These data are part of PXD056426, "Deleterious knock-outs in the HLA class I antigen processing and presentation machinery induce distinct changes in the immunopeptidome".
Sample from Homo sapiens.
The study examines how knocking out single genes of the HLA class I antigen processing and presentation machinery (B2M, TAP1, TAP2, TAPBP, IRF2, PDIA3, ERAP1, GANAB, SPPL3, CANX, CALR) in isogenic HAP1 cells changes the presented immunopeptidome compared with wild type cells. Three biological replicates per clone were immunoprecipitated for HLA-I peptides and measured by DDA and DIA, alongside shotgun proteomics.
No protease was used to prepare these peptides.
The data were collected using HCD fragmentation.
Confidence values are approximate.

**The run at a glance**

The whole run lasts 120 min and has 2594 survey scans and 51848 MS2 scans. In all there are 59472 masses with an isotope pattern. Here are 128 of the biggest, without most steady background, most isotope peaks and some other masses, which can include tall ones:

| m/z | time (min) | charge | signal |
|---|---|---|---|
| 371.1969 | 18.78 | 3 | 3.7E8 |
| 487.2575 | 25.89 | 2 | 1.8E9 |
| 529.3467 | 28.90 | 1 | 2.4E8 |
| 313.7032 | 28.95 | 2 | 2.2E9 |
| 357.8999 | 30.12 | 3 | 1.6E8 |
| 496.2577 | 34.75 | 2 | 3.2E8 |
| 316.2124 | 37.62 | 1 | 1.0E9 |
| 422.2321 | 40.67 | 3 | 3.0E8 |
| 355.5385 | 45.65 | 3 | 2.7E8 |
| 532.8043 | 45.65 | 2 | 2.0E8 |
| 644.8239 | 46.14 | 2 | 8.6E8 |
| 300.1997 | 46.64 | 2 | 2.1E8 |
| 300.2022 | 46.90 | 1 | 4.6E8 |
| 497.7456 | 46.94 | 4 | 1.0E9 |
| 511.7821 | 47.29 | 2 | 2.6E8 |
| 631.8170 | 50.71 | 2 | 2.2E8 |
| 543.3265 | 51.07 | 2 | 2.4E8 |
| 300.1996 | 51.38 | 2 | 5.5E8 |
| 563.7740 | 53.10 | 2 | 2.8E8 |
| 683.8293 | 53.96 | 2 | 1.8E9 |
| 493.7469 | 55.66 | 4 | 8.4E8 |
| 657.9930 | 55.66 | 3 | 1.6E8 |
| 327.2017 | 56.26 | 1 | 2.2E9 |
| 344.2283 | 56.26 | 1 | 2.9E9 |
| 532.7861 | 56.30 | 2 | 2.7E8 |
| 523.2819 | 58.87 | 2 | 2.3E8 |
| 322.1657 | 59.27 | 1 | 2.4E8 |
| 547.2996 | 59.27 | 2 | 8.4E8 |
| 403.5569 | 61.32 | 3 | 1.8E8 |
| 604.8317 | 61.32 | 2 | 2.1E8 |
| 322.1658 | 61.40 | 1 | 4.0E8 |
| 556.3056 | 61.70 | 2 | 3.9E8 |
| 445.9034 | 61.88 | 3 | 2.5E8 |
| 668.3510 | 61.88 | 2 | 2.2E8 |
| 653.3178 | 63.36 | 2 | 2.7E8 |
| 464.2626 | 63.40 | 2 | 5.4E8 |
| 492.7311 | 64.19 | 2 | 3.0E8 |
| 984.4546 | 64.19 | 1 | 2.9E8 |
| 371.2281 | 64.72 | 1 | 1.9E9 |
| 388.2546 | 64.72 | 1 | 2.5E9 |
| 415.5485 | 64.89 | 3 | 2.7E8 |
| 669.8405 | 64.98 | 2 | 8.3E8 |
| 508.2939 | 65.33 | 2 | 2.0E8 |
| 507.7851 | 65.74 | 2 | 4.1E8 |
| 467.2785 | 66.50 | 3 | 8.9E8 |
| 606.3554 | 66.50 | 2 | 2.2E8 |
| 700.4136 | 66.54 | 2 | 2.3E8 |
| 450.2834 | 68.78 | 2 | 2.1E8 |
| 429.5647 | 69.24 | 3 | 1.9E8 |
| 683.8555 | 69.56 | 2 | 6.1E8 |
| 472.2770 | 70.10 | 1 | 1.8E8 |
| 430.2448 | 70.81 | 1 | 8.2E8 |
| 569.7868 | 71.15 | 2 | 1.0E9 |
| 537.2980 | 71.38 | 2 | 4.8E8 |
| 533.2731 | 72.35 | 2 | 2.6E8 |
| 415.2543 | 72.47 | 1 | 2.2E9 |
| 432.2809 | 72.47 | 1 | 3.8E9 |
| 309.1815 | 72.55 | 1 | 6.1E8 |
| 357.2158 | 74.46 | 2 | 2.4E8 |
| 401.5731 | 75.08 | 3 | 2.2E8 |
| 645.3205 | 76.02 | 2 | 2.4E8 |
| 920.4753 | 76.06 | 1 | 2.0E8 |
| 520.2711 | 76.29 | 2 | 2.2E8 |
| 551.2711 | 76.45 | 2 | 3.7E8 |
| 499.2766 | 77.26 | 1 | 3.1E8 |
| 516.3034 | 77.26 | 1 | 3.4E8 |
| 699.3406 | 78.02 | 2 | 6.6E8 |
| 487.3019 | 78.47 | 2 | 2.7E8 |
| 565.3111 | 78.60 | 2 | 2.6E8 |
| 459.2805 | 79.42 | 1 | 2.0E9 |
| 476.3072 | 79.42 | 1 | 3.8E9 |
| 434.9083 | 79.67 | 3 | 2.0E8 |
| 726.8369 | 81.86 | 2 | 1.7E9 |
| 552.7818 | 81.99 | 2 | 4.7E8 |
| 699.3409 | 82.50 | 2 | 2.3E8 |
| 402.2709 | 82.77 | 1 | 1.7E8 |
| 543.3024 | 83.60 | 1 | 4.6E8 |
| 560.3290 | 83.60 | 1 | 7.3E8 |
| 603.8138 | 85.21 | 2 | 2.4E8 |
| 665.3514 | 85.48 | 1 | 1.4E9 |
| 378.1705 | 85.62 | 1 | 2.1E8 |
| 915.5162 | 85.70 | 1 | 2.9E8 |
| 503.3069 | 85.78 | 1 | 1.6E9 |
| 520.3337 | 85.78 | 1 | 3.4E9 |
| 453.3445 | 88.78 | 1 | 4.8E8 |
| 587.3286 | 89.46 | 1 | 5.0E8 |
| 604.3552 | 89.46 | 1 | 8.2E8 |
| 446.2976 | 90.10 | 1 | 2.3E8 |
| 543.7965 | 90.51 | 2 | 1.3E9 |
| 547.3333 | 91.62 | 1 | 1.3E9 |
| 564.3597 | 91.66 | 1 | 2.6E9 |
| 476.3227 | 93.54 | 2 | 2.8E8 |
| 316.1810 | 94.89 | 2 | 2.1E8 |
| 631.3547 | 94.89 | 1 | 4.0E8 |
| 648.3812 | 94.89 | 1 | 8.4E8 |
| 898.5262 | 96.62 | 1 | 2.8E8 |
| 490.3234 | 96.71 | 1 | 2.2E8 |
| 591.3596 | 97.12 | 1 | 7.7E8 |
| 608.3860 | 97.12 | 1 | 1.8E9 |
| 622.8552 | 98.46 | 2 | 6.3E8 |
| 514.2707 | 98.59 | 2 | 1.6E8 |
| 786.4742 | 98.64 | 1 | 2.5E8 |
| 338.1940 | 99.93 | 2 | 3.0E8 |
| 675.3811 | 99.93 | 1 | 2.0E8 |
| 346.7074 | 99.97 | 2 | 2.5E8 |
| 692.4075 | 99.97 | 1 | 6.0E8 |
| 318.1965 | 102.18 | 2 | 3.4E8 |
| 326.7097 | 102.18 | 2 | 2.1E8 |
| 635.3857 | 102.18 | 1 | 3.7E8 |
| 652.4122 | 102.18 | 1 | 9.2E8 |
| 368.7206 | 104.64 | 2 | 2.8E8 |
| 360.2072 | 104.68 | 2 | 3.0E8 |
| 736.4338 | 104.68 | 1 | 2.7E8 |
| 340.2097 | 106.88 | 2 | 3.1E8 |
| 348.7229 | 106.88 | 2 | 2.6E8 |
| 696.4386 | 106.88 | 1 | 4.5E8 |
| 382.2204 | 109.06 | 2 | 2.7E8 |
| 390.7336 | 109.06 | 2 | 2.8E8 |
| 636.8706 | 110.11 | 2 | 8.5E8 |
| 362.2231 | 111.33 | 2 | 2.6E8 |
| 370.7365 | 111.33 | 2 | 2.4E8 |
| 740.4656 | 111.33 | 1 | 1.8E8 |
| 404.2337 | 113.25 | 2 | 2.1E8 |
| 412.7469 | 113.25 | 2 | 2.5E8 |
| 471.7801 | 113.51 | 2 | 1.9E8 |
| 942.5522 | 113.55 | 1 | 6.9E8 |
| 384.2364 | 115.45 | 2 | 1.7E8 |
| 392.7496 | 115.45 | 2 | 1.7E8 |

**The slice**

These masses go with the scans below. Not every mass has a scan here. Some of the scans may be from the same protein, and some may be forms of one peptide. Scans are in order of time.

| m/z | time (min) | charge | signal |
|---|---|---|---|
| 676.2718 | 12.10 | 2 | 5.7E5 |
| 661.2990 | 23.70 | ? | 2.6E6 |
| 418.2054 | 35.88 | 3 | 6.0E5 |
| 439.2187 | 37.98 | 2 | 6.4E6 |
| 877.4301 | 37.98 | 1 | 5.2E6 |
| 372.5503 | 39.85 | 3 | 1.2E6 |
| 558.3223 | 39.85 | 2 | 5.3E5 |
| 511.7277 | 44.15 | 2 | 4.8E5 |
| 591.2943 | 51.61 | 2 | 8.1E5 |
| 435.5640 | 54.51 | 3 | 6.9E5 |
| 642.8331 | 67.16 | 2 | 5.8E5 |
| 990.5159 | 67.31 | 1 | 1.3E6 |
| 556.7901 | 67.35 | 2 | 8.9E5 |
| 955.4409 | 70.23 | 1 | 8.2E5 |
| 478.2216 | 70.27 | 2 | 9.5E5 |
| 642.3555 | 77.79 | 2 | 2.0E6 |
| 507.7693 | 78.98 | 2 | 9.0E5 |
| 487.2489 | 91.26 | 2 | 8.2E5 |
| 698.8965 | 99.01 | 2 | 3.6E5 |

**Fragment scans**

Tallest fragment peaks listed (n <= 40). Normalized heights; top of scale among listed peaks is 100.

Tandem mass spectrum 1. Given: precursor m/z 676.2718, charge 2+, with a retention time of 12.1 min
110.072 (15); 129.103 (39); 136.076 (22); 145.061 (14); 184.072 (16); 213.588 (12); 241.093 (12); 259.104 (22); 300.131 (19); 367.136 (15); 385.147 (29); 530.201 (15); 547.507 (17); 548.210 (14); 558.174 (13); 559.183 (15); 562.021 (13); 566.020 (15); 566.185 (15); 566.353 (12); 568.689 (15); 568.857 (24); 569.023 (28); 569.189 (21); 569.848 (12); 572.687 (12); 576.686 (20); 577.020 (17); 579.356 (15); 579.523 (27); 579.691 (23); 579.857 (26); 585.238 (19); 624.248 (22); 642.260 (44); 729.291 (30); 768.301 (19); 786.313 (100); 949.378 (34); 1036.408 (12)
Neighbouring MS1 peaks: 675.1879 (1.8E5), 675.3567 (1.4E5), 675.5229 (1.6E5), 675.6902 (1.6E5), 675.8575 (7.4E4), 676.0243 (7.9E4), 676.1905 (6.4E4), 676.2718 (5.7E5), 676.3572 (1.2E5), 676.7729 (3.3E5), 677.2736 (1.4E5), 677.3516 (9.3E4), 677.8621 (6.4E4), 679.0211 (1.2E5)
Call: GSGGGSYGSGGGGGGHGS
Assignment confidence: firm
Other contenders: none
Source protein: Keratin, type II cytoskeletal 1 (KRT1, P04264) (or a close relative), a common contaminant
Fragment annotation:
110.072 (15) (imm. H); 129.103 (39) (?); 136.076 (22) (imm. Y); 145.061 (14) (b2); 184.072 (16) (b3-18); 213.588 (12) (?); 241.093 (12) (b4-18); 259.104 (22) (b4); 300.131 (19) (y3); 367.136 (15) (?); 385.147 (29) (b6-18); 530.201 (15) (?); 547.507 (17) (?); 548.210 (14) (b7-18); 558.174 (13) (?); 559.183 (15) (?); 562.021 (13) (?); 566.020 (15) (?); 566.185 (15) (?); 566.353 (12) (?); 568.689 (15) (?); 568.857 (24) (?); 569.023 (28) (?); 569.189 (21) (?); 569.848 (12) (?); 572.687 (12) (?); 576.686 (20) (?); 577.020 (17) (?); 579.356 (15) (?); 579.523 (27) (?); 579.691 (23) (?); 579.857 (26) (?); 585.238 (19) (y8); 624.248 (22) (y9-18); 642.260 (44) (y9); 729.291 (30) (y10); 768.301 (19) (y11-18); 786.313 (100) (y11); 949.378 (34) (y12); 1036.408 (12) (y13)

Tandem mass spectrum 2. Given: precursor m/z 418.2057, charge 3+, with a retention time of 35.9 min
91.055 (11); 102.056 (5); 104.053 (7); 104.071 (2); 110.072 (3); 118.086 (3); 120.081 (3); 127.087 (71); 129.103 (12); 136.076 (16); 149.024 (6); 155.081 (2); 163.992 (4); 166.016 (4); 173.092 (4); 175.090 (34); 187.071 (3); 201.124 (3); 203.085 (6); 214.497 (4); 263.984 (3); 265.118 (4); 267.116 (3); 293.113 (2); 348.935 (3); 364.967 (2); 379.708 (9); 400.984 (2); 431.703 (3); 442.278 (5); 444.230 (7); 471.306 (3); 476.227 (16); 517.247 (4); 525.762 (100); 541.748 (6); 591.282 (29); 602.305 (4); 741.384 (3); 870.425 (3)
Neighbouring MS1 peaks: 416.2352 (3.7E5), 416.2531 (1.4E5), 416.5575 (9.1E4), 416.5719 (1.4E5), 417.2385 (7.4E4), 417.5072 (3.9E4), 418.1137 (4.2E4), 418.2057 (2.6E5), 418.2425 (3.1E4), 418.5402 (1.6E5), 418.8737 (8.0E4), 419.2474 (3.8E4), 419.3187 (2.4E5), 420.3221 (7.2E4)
Call: no confident match

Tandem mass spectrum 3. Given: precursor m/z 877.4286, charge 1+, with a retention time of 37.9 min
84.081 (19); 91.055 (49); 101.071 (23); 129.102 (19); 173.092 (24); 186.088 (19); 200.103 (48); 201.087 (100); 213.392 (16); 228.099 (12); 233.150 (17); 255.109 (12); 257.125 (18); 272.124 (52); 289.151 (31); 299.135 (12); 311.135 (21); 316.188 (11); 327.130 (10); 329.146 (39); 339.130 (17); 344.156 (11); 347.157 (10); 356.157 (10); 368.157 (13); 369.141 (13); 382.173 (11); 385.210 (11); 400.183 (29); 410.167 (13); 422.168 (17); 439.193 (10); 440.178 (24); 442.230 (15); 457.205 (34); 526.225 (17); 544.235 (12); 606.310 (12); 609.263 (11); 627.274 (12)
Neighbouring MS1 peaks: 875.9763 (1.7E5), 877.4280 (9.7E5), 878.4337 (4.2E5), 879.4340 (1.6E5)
Call: AEAQGSTTL
Assignment confidence: firm
Other contenders: none
Source protein: Nuclear pore membrane glycoprotein 210 (NUP210, Q8TEM1)
Fragment annotation:
84.081 (19) (?); 91.055 (49) (?); 101.071 (23) (imm. Q); 129.102 (19) (?); 173.092 (24) (a2); 186.088 (19) (internal QG); 200.103 (48) (internal AQ); 201.087 (100) (b2); 213.392 (16) (?); 228.099 (12) (?); 233.150 (17) (y2); 255.109 (12) (?); 257.125 (18) (internal AQG); 272.124 (52) (b3); 289.151 (31) (?); 299.135 (12) (?); 311.135 (21) (internal EAQ-18); 316.188 (11) (y3-18); 327.130 (10) (?); 329.146 (39) (internal EAQ); 339.130 (17) (?); 344.156 (11) (internal AQGS); 347.157 (10) (internal GSTT); 356.157 (10) (?); 368.157 (13) (?); 369.141 (13) (?); 382.173 (11) (b4-18); 385.210 (11) (?); 400.183 (29) (b4); 410.167 (13) (?); 422.168 (17) (?); 439.193 (10) (b5-18); 440.178 (24) (b5-17); 442.230 (15) (?); 457.205 (34) (b5); 526.225 (17) (b6-18); 544.235 (12) (b6); 606.310 (12) (y6); 609.263 (11) (?); 627.274 (12) (b7-18)

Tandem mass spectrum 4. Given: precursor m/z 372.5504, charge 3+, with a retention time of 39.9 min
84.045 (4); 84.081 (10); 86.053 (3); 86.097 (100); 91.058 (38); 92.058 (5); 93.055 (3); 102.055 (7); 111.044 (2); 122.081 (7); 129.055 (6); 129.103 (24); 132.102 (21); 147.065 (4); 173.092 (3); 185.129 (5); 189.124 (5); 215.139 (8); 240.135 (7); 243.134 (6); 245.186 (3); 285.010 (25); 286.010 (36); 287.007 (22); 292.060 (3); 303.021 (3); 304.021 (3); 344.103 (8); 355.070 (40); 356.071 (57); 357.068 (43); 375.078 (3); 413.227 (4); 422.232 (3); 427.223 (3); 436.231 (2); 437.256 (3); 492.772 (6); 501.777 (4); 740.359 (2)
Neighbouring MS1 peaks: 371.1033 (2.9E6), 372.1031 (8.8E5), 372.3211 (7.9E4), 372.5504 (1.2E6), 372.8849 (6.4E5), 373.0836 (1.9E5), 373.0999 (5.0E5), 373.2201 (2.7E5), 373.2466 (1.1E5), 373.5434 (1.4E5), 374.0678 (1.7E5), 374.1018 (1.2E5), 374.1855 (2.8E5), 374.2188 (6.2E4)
Call: LEKENKELL
Assignment confidence: firm
Other contenders: none
Source protein: Nestin (NES, P48681)
Fragment annotation:
84.045 (4) (imm. E-18); 84.081 (10) (imm. K-17); 86.053 (3) (?); 86.097 (100) (imm. L/I); 91.058 (38) (?); 92.058 (5) (?); 93.055 (3) (?); 102.055 (7) (imm. E); 111.044 (2) (?); 122.081 (7) (?); 129.055 (6) (?); 129.103 (24) (?); 132.102 (21) (y1); 147.065 (4) (?); 173.092 (3) (?); 185.129 (5) (?); 189.124 (5) (?); 215.139 (8) (a2); 240.135 (7) (?); 243.134 (6) (b2); 245.186 (3) (y2); 285.010 (25) (?); 286.010 (36) (?); 287.007 (22) (?); 292.060 (3) (?); 303.021 (3) (?); 304.021 (3) (?); 344.103 (8) (?); 355.070 (40) (?); 356.071 (57) (?); 357.068 (43) (?); 375.078 (3) (?); 413.227 (4) (?); 422.232 (3) (?); 427.223 (3) (b7-18^2+); 436.231 (2) (b7^2+); 437.256 (3) (y7^2+); 492.772 (6) (b8^2+); 501.777 (4) (y8^2+); 740.359 (2) (?)

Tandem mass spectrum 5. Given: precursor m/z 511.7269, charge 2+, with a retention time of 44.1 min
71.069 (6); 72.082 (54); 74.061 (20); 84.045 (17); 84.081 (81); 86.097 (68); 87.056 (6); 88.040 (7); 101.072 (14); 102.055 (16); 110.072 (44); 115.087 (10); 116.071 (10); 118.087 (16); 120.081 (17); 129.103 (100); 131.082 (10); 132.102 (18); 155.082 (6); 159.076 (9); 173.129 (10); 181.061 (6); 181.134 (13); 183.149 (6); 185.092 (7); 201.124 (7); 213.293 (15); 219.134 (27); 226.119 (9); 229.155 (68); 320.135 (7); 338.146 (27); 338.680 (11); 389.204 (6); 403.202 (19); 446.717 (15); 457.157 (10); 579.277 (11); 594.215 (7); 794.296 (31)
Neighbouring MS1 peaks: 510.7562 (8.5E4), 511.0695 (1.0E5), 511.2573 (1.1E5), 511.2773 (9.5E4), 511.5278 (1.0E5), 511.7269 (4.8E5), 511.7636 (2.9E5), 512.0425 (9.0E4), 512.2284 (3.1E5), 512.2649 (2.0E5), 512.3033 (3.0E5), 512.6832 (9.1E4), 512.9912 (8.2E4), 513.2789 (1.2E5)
Call: AEHPDEDPL
Assignment confidence: good
Other contenders: none
Source protein: Podocalyxin-like protein 2 (PODXL2, Q9NZ53)
Fragment annotation:
71.069 (6) (?); 72.082 (54) (?); 74.061 (20) (?); 84.045 (17) (imm. E-18); 84.081 (81) (?); 86.097 (68) (imm. L/I); 87.056 (6) (?); 88.040 (7) (imm. D); 101.072 (14) (?); 102.055 (16) (imm. E); 110.072 (44) (imm. H); 115.087 (10) (?); 116.071 (10) (?); 118.087 (16) (?); 120.081 (17) (?); 129.103 (100) (?); 131.082 (10) (?); 132.102 (18) (y1); 155.082 (6) (?); 159.076 (9) (?); 173.129 (10) (?); 181.061 (6) (?); 181.134 (13) (?); 183.149 (6) (?); 185.092 (7) (?); 201.124 (7) (?); 213.293 (15) (?); 219.134 (27) (?); 226.119 (9) (?); 229.155 (68) (y2); 320.135 (7) (b3-18); 338.146 (27) (b3); 338.680 (11) (?); 389.204 (6) (?); 403.202 (19) (?); 446.717 (15) (?); 457.157 (10) (internal PDED); 579.277 (11) (?); 594.215 (7) (?); 794.296 (31) (b7)

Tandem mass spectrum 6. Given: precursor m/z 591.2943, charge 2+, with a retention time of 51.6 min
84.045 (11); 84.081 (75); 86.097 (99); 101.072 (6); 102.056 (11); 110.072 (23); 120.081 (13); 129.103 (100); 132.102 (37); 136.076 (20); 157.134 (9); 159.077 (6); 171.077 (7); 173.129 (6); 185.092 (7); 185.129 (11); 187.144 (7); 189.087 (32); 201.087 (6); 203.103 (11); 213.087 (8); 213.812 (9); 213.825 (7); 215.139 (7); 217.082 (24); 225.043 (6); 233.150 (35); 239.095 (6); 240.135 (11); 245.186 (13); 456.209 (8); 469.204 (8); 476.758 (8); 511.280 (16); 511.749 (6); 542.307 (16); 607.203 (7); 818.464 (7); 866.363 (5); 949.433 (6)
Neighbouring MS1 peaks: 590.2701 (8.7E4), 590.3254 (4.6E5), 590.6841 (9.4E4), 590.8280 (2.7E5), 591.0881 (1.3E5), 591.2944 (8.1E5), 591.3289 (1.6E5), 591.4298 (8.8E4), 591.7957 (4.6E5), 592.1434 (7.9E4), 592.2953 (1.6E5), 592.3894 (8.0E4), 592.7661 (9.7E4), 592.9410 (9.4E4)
Call: SEM(+15.99)NEKLTTL
Assignment confidence: firm
Other contenders: none
Source protein: DNA damage-induced apoptosis suppressor protein (DDIAS, Q8IXT1)
Fragment annotation:
84.045 (11) (imm. E-18); 84.081 (75) (imm. K-17); 86.097 (99) (imm. L/I); 101.072 (6) (?); 102.056 (11) (imm. E); 110.072 (23) (?); 120.081 (13) (?); 129.103 (100) (?); 132.102 (37) (y1); 136.076 (20) (?); 157.134 (9) (?); 159.077 (6) (?); 171.077 (7) (?); 173.129 (6) (?); 185.092 (7) (?); 185.129 (11) (?); 187.144 (7) (?); 189.087 (32) (a2); 201.087 (6) (?); 203.103 (11) (?); 213.087 (8) (?); 213.812 (9) (?); 213.825 (7) (?); 215.139 (7) (y2-18); 217.082 (24) (b2); 225.043 (6) (?); 233.150 (35) (y2); 239.095 (6) (?); 240.135 (11) (?); 245.186 (13) (?); 456.209 (8) (?); 469.204 (8) (?); 476.758 (8) (?); 511.280 (16) (?); 511.749 (6) (?); 542.307 (16) (?); 607.203 (7) (b5); 818.464 (7) (y7); 866.363 (5) (?); 949.433 (6) (b8)

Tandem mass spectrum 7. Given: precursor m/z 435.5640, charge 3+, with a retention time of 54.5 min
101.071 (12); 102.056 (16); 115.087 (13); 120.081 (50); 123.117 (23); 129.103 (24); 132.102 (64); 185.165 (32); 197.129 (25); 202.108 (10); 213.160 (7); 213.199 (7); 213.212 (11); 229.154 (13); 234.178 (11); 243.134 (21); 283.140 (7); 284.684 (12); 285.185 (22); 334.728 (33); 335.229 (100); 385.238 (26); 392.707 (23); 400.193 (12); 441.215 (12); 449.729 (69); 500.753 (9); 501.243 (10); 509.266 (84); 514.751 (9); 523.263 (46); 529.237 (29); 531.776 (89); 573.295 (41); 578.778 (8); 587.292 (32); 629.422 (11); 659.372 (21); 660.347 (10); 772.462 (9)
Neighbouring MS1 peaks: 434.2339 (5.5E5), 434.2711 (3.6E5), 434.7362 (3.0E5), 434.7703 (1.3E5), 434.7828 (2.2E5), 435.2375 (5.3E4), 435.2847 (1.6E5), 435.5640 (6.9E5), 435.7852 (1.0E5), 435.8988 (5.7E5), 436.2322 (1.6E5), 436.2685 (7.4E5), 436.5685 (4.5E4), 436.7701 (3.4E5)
Call: RENEVRNFQL
Assignment confidence: firm
Other contenders: none
Source protein: Ethanolamine kinase 2 (ETNK2, Q9NVF9)
Fragment annotation:
101.071 (12) (imm. Q); 102.056 (16) (imm. E); 115.087 (13) (?); 120.081 (50) (imm. F); 123.117 (23) (?); 129.103 (24) (?); 132.102 (64) (y1); 185.165 (32) (?); 197.129 (25) (?); 202.108 (10) (?); 213.160 (7) (?); 213.199 (7) (?); 213.212 (11) (?); 229.154 (13) (?); 234.178 (11) (?); 243.134 (21) (y2-17); 283.140 (7) (?); 284.684 (12) (?); 285.185 (22) (?); 334.728 (33) (?); 335.229 (100) (?); 385.238 (26) (?); 392.707 (23) (b6^2+); 400.193 (12) (b3); 441.215 (12) (b7-17^2+); 449.729 (69) (b7^2+); 500.753 (9) (?); 501.243 (10) (a4); 509.266 (84) (?); 514.751 (9) (b8-17^2+); 523.263 (46) (b8^2+); 529.237 (29) (b4); 531.776 (89) (?); 573.295 (41) (?); 578.778 (8) (b9-17^2+); 587.292 (32) (b9^2+); 629.422 (11) (?); 659.372 (21) (?); 660.347 (10) (y5-17); 772.462 (9) (?)

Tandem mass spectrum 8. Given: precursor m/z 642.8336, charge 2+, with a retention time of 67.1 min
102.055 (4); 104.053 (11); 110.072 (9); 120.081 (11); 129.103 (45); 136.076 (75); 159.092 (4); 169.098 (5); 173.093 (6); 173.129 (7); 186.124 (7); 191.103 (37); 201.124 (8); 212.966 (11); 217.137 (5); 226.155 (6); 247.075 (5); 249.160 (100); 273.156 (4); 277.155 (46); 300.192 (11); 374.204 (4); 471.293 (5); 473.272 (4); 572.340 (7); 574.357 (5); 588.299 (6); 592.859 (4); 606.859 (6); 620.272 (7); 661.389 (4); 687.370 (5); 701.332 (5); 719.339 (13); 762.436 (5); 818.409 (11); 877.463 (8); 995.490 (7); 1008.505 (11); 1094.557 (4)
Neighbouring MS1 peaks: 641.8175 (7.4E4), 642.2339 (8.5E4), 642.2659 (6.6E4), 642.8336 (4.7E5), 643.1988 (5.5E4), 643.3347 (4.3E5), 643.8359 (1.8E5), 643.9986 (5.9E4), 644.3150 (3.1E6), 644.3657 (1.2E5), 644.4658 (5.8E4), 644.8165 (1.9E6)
Call: YLMDTSGKVVTA
Assignment confidence: firm
Other contenders: none
Source protein: Replication protein A 70 kDa DNA-binding subunit (RPA1, P27694)
Fragment annotation:
102.055 (4) (?); 104.053 (11) (imm. M); 110.072 (9) (?); 120.081 (11) (?); 129.103 (45) (?); 136.076 (75) (imm. Y); 159.092 (4) (?); 169.098 (5) (?); 173.093 (6) (y2-18); 173.129 (7) (internal VT-28); 186.124 (7) (internal GK); 191.103 (37) (y2); 201.124 (8) (internal VT); 212.966 (11) (?); 217.137 (5) (?); 226.155 (6) (?); 247.075 (5) (internal MD); 249.160 (100) (a2); 273.156 (4) (internal SGK); 277.155 (46) (b2); 300.192 (11) (internal VVT); 374.204 (4) (internal TSGK); 471.293 (5) (?); 473.272 (4) (?); 572.340 (7) (?); 574.357 (5) (y6); 588.299 (6) (?); 592.859 (4) (?); 606.859 (6) (?); 620.272 (7) (?); 661.389 (4) (y7); 687.370 (5) (?); 701.332 (5) (?); 719.339 (13) (?); 762.436 (5) (y8); 818.409 (11) (?); 877.463 (8) (y9); 995.490 (7) (b9); 1008.505 (11) (y10); 1094.557 (4) (b10)

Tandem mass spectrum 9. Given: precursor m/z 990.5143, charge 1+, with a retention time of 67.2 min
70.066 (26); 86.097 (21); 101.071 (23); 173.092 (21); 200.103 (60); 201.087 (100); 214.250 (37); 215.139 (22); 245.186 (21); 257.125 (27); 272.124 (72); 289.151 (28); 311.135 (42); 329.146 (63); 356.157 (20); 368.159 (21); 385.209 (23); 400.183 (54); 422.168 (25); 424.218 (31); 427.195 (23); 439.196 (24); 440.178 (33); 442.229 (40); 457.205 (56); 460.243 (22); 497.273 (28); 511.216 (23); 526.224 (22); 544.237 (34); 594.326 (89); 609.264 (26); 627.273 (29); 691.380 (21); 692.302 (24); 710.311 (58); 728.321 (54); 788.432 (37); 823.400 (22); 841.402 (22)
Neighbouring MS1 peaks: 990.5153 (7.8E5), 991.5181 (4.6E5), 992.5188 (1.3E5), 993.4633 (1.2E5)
Compared with scan 3, this peptide measures about 113.09 Da heavier. Shared peaks include scan 3's b2, b3, b4, b5 and b6.
Call: AEAQGSTTLL
Assignment confidence: firm
Other contenders: none
Source protein: Nuclear pore membrane glycoprotein 210 (NUP210, Q8TEM1)
Fragment annotation:
70.066 (26) (?); 86.097 (21) (imm. L/I); 101.071 (23) (imm. Q); 173.092 (21) (a2); 200.103 (60) (?); 201.087 (100) (b2); 214.250 (37) (?); 215.139 (22) (?); 245.186 (21) (y2); 257.125 (27) (internal AQG); 272.124 (72) (b3); 289.151 (28) (?); 311.135 (42) (internal EAQ-18); 329.146 (63) (internal EAQ); 356.157 (20) (?); 368.159 (21) (?); 385.209 (23) (?); 400.183 (54) (b4); 422.168 (25) (?); 424.218 (31) (?); 427.195 (23) (?); 439.196 (24) (b5-18); 440.178 (33) (b5-17); 442.229 (40) (?); 457.205 (56) (b5); 460.243 (22) (?); 497.273 (28) (?); 511.216 (23) (?); 526.224 (22) (b6-18); 544.237 (34) (b6); 594.326 (89) (?); 609.264 (26) (?); 627.273 (29) (b7-18); 691.380 (21) (?); 692.302 (24) (?); 710.311 (58) (?); 728.321 (54) (b8-18); 788.432 (37) (?); 823.400 (22) (?); 841.402 (22) (b9-18)

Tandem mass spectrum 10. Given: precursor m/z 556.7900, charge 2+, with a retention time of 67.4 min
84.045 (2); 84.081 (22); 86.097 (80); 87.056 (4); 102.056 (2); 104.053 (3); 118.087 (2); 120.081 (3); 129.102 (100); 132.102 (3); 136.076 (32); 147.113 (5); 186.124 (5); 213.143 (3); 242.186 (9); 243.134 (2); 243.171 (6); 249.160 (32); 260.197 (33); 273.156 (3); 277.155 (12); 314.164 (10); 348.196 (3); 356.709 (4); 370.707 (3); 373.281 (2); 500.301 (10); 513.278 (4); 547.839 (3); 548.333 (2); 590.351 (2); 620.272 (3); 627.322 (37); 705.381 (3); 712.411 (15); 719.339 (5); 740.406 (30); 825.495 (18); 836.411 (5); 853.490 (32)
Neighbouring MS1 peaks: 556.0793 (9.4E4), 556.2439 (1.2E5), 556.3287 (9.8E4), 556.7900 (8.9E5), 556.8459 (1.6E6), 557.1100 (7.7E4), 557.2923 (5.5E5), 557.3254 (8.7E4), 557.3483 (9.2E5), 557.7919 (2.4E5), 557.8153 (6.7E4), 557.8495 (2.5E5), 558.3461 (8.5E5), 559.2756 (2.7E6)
Compared with scan 8, this peptide measures about 172.09 Da lighter. Recurring here: that scan's b2. Moved by the same mass: that scan's y8 to 590.351 (y6 here), y9 to 705.381 (y7 here), y10 to 836.411 (y8 here).
Call: YLMDTSGKVV
Assignment confidence: good
Other contenders: none
Source protein: Replication protein A 70 kDa DNA-binding subunit (RPA1, P27694)
Fragment annotation:
84.045 (2) (?); 84.081 (22) (imm. K-17); 86.097 (80) (imm. L/I); 87.056 (4) (?); 102.056 (2) (?); 104.053 (3) (imm. M); 118.087 (2) (y1); 120.081 (3) (?); 129.102 (100) (?); 132.102 (3) (?); 136.076 (32) (imm. Y); 147.113 (5) (?); 186.124 (5) (?); 213.143 (3) (?); 242.186 (9) (?); 243.134 (2) (?); 243.171 (6) (?); 249.160 (32) (a2); 260.197 (33) (?); 273.156 (3) (internal SGK); 277.155 (12) (b2); 314.164 (10) (?); 348.196 (3) (?); 356.709 (4) (?); 370.707 (3) (?); 373.281 (2) (?); 500.301 (10) (?); 513.278 (4) (?); 547.839 (3) (?); 548.333 (2) (?); 590.351 (2) (y6); 620.272 (3) (?); 627.322 (37) (?); 705.381 (3) (y7); 712.411 (15) (?); 719.339 (5) (?); 740.406 (30) (?); 825.495 (18) (?); 836.411 (5) (y8); 853.490 (32) (?)

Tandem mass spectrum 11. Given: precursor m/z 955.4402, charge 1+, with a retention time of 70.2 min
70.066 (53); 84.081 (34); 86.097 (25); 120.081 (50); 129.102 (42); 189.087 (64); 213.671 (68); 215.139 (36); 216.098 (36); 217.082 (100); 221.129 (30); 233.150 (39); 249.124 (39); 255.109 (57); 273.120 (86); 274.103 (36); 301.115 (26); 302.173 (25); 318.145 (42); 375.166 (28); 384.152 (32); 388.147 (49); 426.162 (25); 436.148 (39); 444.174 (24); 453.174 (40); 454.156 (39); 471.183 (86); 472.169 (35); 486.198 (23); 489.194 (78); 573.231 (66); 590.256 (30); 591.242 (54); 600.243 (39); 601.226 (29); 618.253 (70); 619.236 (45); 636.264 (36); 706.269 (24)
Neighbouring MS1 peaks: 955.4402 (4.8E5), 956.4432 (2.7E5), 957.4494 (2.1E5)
Call: SEGNTFSTL
Assignment confidence: firm
Other contenders: none
Source protein: Nuclear pore membrane glycoprotein 210 (NUP210, Q8TEM1)
Fragment annotation:
70.066 (53) (?); 84.081 (34) (?); 86.097 (25) (imm. L/I); 120.081 (50) (imm. F); 129.102 (42) (?); 189.087 (64) (a2); 213.671 (68) (?); 215.139 (36) (y2-18); 216.098 (36) (internal NT); 217.082 (100) (b2); 221.129 (30) (internal TF-28); 233.150 (39) (y2); 249.124 (39) (internal TF); 255.109 (57) (internal GNT-18); 273.120 (86) (internal GNT); 274.103 (36) (b3); 301.115 (26) (internal EGN); 302.173 (25) (y3-18); 318.145 (42) (?); 375.166 (28) (?); 384.152 (32) (?); 388.147 (49) (b4); 426.162 (25) (?); 436.148 (39) (?); 444.174 (24) (?); 453.174 (40) (?); 454.156 (39) (?); 471.183 (86) (b5-18); 472.169 (35) (b5-17); 486.198 (23) (?); 489.194 (78) (b5); 573.231 (66) (?); 590.256 (30) (?); 591.242 (54) (?); 600.243 (39) (?); 601.226 (29) (?); 618.253 (70) (b6-18); 619.236 (45) (b6-17); 636.264 (36) (b6); 706.269 (24) (b7-17)

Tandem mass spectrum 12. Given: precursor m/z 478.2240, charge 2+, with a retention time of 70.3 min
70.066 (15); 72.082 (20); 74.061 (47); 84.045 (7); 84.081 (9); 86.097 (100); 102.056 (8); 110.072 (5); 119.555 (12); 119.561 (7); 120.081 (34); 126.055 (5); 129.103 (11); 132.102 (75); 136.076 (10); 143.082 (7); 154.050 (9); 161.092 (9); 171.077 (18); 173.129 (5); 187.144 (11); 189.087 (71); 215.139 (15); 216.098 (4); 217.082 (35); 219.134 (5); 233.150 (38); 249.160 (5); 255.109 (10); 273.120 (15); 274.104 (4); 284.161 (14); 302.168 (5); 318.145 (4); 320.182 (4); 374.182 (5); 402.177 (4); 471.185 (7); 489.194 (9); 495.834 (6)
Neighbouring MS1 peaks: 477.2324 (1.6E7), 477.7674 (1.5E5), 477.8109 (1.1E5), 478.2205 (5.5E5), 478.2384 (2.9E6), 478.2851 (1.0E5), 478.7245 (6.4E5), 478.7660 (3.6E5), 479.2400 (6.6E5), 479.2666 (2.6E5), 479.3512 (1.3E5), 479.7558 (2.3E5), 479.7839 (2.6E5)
The same neutral mass as scan 11, in a different charge state and at about the same time. The peaks in common include scan 11's b2, b3, b5 and y2.
Call: SEGNTFSTL
Assignment confidence: firm
Other contenders: none
Source protein: Nuclear pore membrane glycoprotein 210 (NUP210, Q8TEM1)
Fragment annotation:
70.066 (15) (?); 72.082 (20) (?); 74.061 (47) (imm. T); 84.045 (7) (imm. E-18); 84.081 (9) (?); 86.097 (100) (imm. L/I); 102.056 (8) (imm. E); 110.072 (5) (?); 119.555 (12) (?); 119.561 (7) (?); 120.081 (34) (imm. F); 126.055 (5) (?); 129.103 (11) (?); 132.102 (75) (y1); 136.076 (10) (?); 143.082 (7) (?); 154.050 (9) (?); 161.092 (9) (?); 171.077 (18) (?); 173.129 (5) (?); 187.144 (11) (?); 189.087 (71) (a2); 215.139 (15) (y2-18); 216.098 (4) (internal NT); 217.082 (35) (b2); 219.134 (5) (?); 233.150 (38) (y2); 249.160 (5) (?); 255.109 (10) (internal GNT-18); 273.120 (15) (internal GNT); 274.104 (4) (b3); 284.161 (14) (?); 302.168 (5) (y3-18); 318.145 (4) (?); 320.182 (4) (y3); 374.182 (5) (?); 402.177 (4) (?); 471.185 (7) (b5-18); 489.194 (9) (b5); 495.834 (6) (?)

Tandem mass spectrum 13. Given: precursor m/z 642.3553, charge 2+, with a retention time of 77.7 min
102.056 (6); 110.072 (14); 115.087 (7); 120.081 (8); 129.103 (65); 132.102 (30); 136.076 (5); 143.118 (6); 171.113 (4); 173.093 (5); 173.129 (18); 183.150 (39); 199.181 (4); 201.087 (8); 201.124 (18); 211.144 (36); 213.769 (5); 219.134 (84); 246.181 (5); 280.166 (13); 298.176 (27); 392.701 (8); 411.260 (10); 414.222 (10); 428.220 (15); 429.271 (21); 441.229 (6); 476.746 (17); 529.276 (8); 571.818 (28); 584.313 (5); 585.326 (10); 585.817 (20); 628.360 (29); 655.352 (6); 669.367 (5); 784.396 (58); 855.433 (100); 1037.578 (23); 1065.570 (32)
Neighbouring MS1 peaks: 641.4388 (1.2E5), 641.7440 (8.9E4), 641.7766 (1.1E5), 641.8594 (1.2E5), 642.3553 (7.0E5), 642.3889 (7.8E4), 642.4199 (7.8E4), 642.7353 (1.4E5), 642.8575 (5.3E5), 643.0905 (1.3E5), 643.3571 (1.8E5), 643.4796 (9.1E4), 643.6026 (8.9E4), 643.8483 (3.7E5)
Call: AEIRAQDAPLSL
Assignment confidence: firm
Other contenders: none
Source protein: Nestin (NES, P48681)
Fragment annotation:
102.056 (6) (imm. E); 110.072 (14) (?); 115.087 (7) (?); 120.081 (8) (?); 129.103 (65) (?); 132.102 (30) (y1); 136.076 (5) (?); 143.118 (6) (?); 171.113 (4) (?); 173.093 (5) (a2); 173.129 (18) (?); 183.150 (39) (internal PL-28); 199.181 (4) (?); 201.087 (8) (b2); 201.124 (18) (y2-18); 211.144 (36) (internal PL); 213.769 (5) (?); 219.134 (84) (y2); 246.181 (5) (?); 280.166 (13) (internal PLS-18); 298.176 (27) (internal PLS); 392.701 (8) (b7^2+); 411.260 (10) (y4-18); 414.222 (10) (?); 428.220 (15) (b8^2+); 429.271 (21) (y4); 441.229 (6) (?); 476.746 (17) (b9^2+); 529.276 (8) (?); 571.818 (28) (?); 584.313 (5) (?); 585.326 (10) (?); 585.817 (20) (?); 628.360 (29) (?); 655.352 (6) (?); 669.367 (5) (b6); 784.396 (58) (b7); 855.433 (100) (b8); 1037.578 (23) (a10); 1065.570 (32) (b10)

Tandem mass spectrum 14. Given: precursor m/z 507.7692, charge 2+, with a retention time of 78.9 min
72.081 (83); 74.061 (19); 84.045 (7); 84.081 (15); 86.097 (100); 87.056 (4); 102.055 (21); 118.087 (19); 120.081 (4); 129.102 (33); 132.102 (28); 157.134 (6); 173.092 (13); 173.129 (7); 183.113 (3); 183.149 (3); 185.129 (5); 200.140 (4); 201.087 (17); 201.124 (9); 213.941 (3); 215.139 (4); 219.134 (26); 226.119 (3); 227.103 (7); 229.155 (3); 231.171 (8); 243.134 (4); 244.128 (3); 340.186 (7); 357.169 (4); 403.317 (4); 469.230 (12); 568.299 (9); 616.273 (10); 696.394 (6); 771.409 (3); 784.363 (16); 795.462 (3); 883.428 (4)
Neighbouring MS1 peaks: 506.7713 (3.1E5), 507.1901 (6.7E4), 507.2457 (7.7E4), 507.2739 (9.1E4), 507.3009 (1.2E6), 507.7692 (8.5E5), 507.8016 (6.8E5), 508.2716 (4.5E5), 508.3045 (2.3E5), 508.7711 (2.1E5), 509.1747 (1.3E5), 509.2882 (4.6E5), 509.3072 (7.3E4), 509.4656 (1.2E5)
Call: KEGWDPAVL
Assignment confidence: firm
Other contenders: none
Source protein: Nestin (NES, P48681)
Fragment annotation:
72.081 (83) (imm. V); 74.061 (19) (?); 84.045 (7) (imm. E-18); 84.081 (15) (imm. K-17); 86.097 (100) (imm. L/I); 87.056 (4) (?); 102.055 (21) (imm. E); 118.087 (19) (?); 120.081 (4) (?); 129.102 (33) (?); 132.102 (28) (y1); 157.134 (6) (?); 173.092 (13) (?); 173.129 (7) (?); 183.113 (3) (?); 183.149 (3) (?); 185.129 (5) (?); 200.140 (4) (?); 201.087 (17) (?); 201.124 (9) (?); 213.941 (3) (?); 215.139 (4) (?); 219.134 (26) (?); 226.119 (3) (?); 227.103 (7) (?); 229.155 (3) (?); 231.171 (8) (y2); 243.134 (4) (?); 244.128 (3) (?); 340.186 (7) (?); 357.169 (4) (b6^2+); 403.317 (4) (?); 469.230 (12) (?); 568.299 (9) (?); 616.273 (10) (b5); 696.394 (6) (?); 771.409 (3) (?); 784.363 (16) (b7); 795.462 (3) (?); 883.428 (4) (b8)

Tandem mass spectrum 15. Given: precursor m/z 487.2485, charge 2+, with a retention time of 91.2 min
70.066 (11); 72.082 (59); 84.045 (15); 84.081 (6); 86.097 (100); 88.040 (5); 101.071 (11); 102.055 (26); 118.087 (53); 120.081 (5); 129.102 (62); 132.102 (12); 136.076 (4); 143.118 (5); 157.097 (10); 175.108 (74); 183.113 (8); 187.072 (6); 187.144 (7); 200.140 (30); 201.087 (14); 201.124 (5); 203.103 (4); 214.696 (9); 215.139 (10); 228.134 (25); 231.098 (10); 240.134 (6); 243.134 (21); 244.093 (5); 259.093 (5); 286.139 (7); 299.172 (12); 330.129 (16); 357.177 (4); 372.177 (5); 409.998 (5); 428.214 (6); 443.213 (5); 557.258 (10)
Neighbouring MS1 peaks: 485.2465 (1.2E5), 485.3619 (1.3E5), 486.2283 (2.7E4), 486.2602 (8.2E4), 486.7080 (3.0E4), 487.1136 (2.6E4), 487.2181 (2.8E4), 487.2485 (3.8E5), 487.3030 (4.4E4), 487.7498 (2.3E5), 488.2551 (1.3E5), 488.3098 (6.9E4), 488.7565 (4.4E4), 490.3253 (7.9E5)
Call: NLAEELEGV
Assignment confidence: good
Other contenders: none
Source protein: Nestin (NES, P48681)
Fragment annotation:
70.066 (11) (?); 72.082 (59) (imm. V); 84.045 (15) (imm. E-18); 84.081 (6) (?); 86.097 (100) (imm. L/I); 88.040 (5) (?); 101.071 (11) (?); 102.055 (26) (imm. E); 118.087 (53) (y1); 120.081 (5) (?); 129.102 (62) (?); 132.102 (12) (?); 136.076 (4) (?); 143.118 (5) (?); 157.097 (10) (y2-18); 175.108 (74) (y2); 183.113 (8) (?); 187.072 (6) (internal EG); 187.144 (7) (?); 200.140 (30) (a2); 201.087 (14) (internal AE); 201.124 (5) (?); 203.103 (4) (?); 214.696 (9) (?); 215.139 (10) (internal EL-28); 228.134 (25) (b2); 231.098 (10) (internal EE-28); 240.134 (6) (?); 243.134 (21) (internal EL); 244.093 (5) (?); 259.093 (5) (internal EE); 286.139 (7) (y3-18); 299.172 (12) (b3); 330.129 (16) (internal AEE); 357.177 (4) (?); 372.177 (5) (internal EEL); 409.998 (5) (?); 428.214 (6) (b4); 443.213 (5) (internal LAEE); 557.258 (10) (b5)

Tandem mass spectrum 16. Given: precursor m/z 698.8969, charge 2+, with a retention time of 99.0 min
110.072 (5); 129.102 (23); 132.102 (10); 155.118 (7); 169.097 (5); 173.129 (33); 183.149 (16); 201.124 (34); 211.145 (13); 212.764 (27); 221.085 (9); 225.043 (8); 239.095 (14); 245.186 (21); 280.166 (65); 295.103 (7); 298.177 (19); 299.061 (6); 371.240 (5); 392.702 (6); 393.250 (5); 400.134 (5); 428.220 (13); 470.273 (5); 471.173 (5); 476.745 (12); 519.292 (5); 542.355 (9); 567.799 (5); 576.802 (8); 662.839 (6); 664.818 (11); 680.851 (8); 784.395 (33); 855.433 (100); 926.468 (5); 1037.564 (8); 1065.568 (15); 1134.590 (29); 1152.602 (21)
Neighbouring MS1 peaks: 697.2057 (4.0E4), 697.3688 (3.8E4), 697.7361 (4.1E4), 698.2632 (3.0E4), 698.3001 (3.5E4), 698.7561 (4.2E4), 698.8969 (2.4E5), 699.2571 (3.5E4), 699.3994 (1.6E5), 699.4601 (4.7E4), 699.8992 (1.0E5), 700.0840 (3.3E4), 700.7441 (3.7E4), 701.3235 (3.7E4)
Relative to scan 13, the neutral mass is about 113.08 Da heavier. Recurring here: scan 13's b7, b7^2+, b8, b8^2+, b9^2+, b10 and y1. Moved by the same mass: scan 13's y4 to 542.355 (y5 here).
Call: AEIRAQDAPLSLL
Assignment confidence: firm
Other contenders: none
Source protein: Nestin (NES, P48681)
Fragment annotation:
110.072 (5) (?); 129.102 (23) (?); 132.102 (10) (y1); 155.118 (7) (?); 169.097 (5) (internal AP); 173.129 (33) (internal LS-28); 183.149 (16) (internal PL-28); 201.124 (34) (internal LS); 211.145 (13) (internal PL); 212.764 (27) (?); 221.085 (9) (?); 225.043 (8) (?); 239.095 (14) (?); 245.186 (21) (y2); 280.166 (65) (internal PLS-18); 295.103 (7) (?); 298.177 (19) (internal PLS); 299.061 (6) (?); 371.240 (5) (?); 392.702 (6) (b7^2+); 393.250 (5) (?); 400.134 (5) (?); 428.220 (13) (b8^2+); 470.273 (5) (b4); 471.173 (5) (?); 476.745 (12) (b9^2+); 519.292 (5) (?); 542.355 (9) (y5); 567.799 (5) (b11-18^2+); 576.802 (8) (b11^2+); 662.839 (6) (?); 664.818 (11) (?); 680.851 (8) (?); 784.395 (33) (b7); 855.433 (100) (b8); 926.468 (5) (?); 1037.564 (8) (?); 1065.568 (15) (b10); 1134.590 (29) (b11-18); 1152.602 (21) (b11)

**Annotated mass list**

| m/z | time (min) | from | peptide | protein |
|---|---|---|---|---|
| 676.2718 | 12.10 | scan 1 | GSGGGSYGSGGGGGGHGS | KRT1 (or a close relative), a contaminant |
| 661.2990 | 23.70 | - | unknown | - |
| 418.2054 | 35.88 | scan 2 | unknown | - |
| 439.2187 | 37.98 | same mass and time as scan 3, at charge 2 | AEAQGSTTL | NUP210 |
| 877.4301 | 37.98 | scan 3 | AEAQGSTTL | NUP210 |
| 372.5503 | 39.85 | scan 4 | LEKENKELL | NES |
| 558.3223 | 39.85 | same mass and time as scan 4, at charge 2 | LEKENKELL | NES |
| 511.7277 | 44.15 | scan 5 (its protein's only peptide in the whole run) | AEHPDEDPL | PODXL2 (rests on one peptide) |
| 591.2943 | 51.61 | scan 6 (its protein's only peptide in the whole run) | SEM(+15.99)NEKLTTL | DDIAS (rests on one peptide) |
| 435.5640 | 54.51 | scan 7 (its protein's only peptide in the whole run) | RENEVRNFQL | ETNK2 (rests on one peptide) |
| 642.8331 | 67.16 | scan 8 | YLMDTSGKVVTA | RPA1 |
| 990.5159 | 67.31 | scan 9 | AEAQGSTTLL | NUP210 |
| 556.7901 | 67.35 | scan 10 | YLMDTSGKVV | RPA1 |
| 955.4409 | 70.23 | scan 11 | SEGNTFSTL | NUP210 |
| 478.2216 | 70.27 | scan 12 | SEGNTFSTL | NUP210 |
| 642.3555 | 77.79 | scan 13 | AEIRAQDAPLSL | NES |
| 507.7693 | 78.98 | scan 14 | KEGWDPAVL | NES |
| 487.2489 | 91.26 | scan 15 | NLAEELEGV | NES |
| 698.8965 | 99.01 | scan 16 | AEIRAQDAPLSLL | NES |

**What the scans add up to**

- Scans 3, 9, 11 and 12: 3 peptides of Nuclear pore membrane glycoprotein 210 (NUP210, Q8TEM1). These scans cover residues 144-152 and 612-621 of its 1887 residues.
- Scans 4, 13, 14, 15 and 16: 5 peptides of Nestin (NES, P48681). These scans cover residues 83-91, 403-415, 589-597 and 1329-1337 of its 1621 residues.
- Scans 8 and 10: 2 peptides of Replication protein A 70 kDa DNA-binding subunit (RPA1, P27694). These scans cover residues 347-358 of its 616 residues.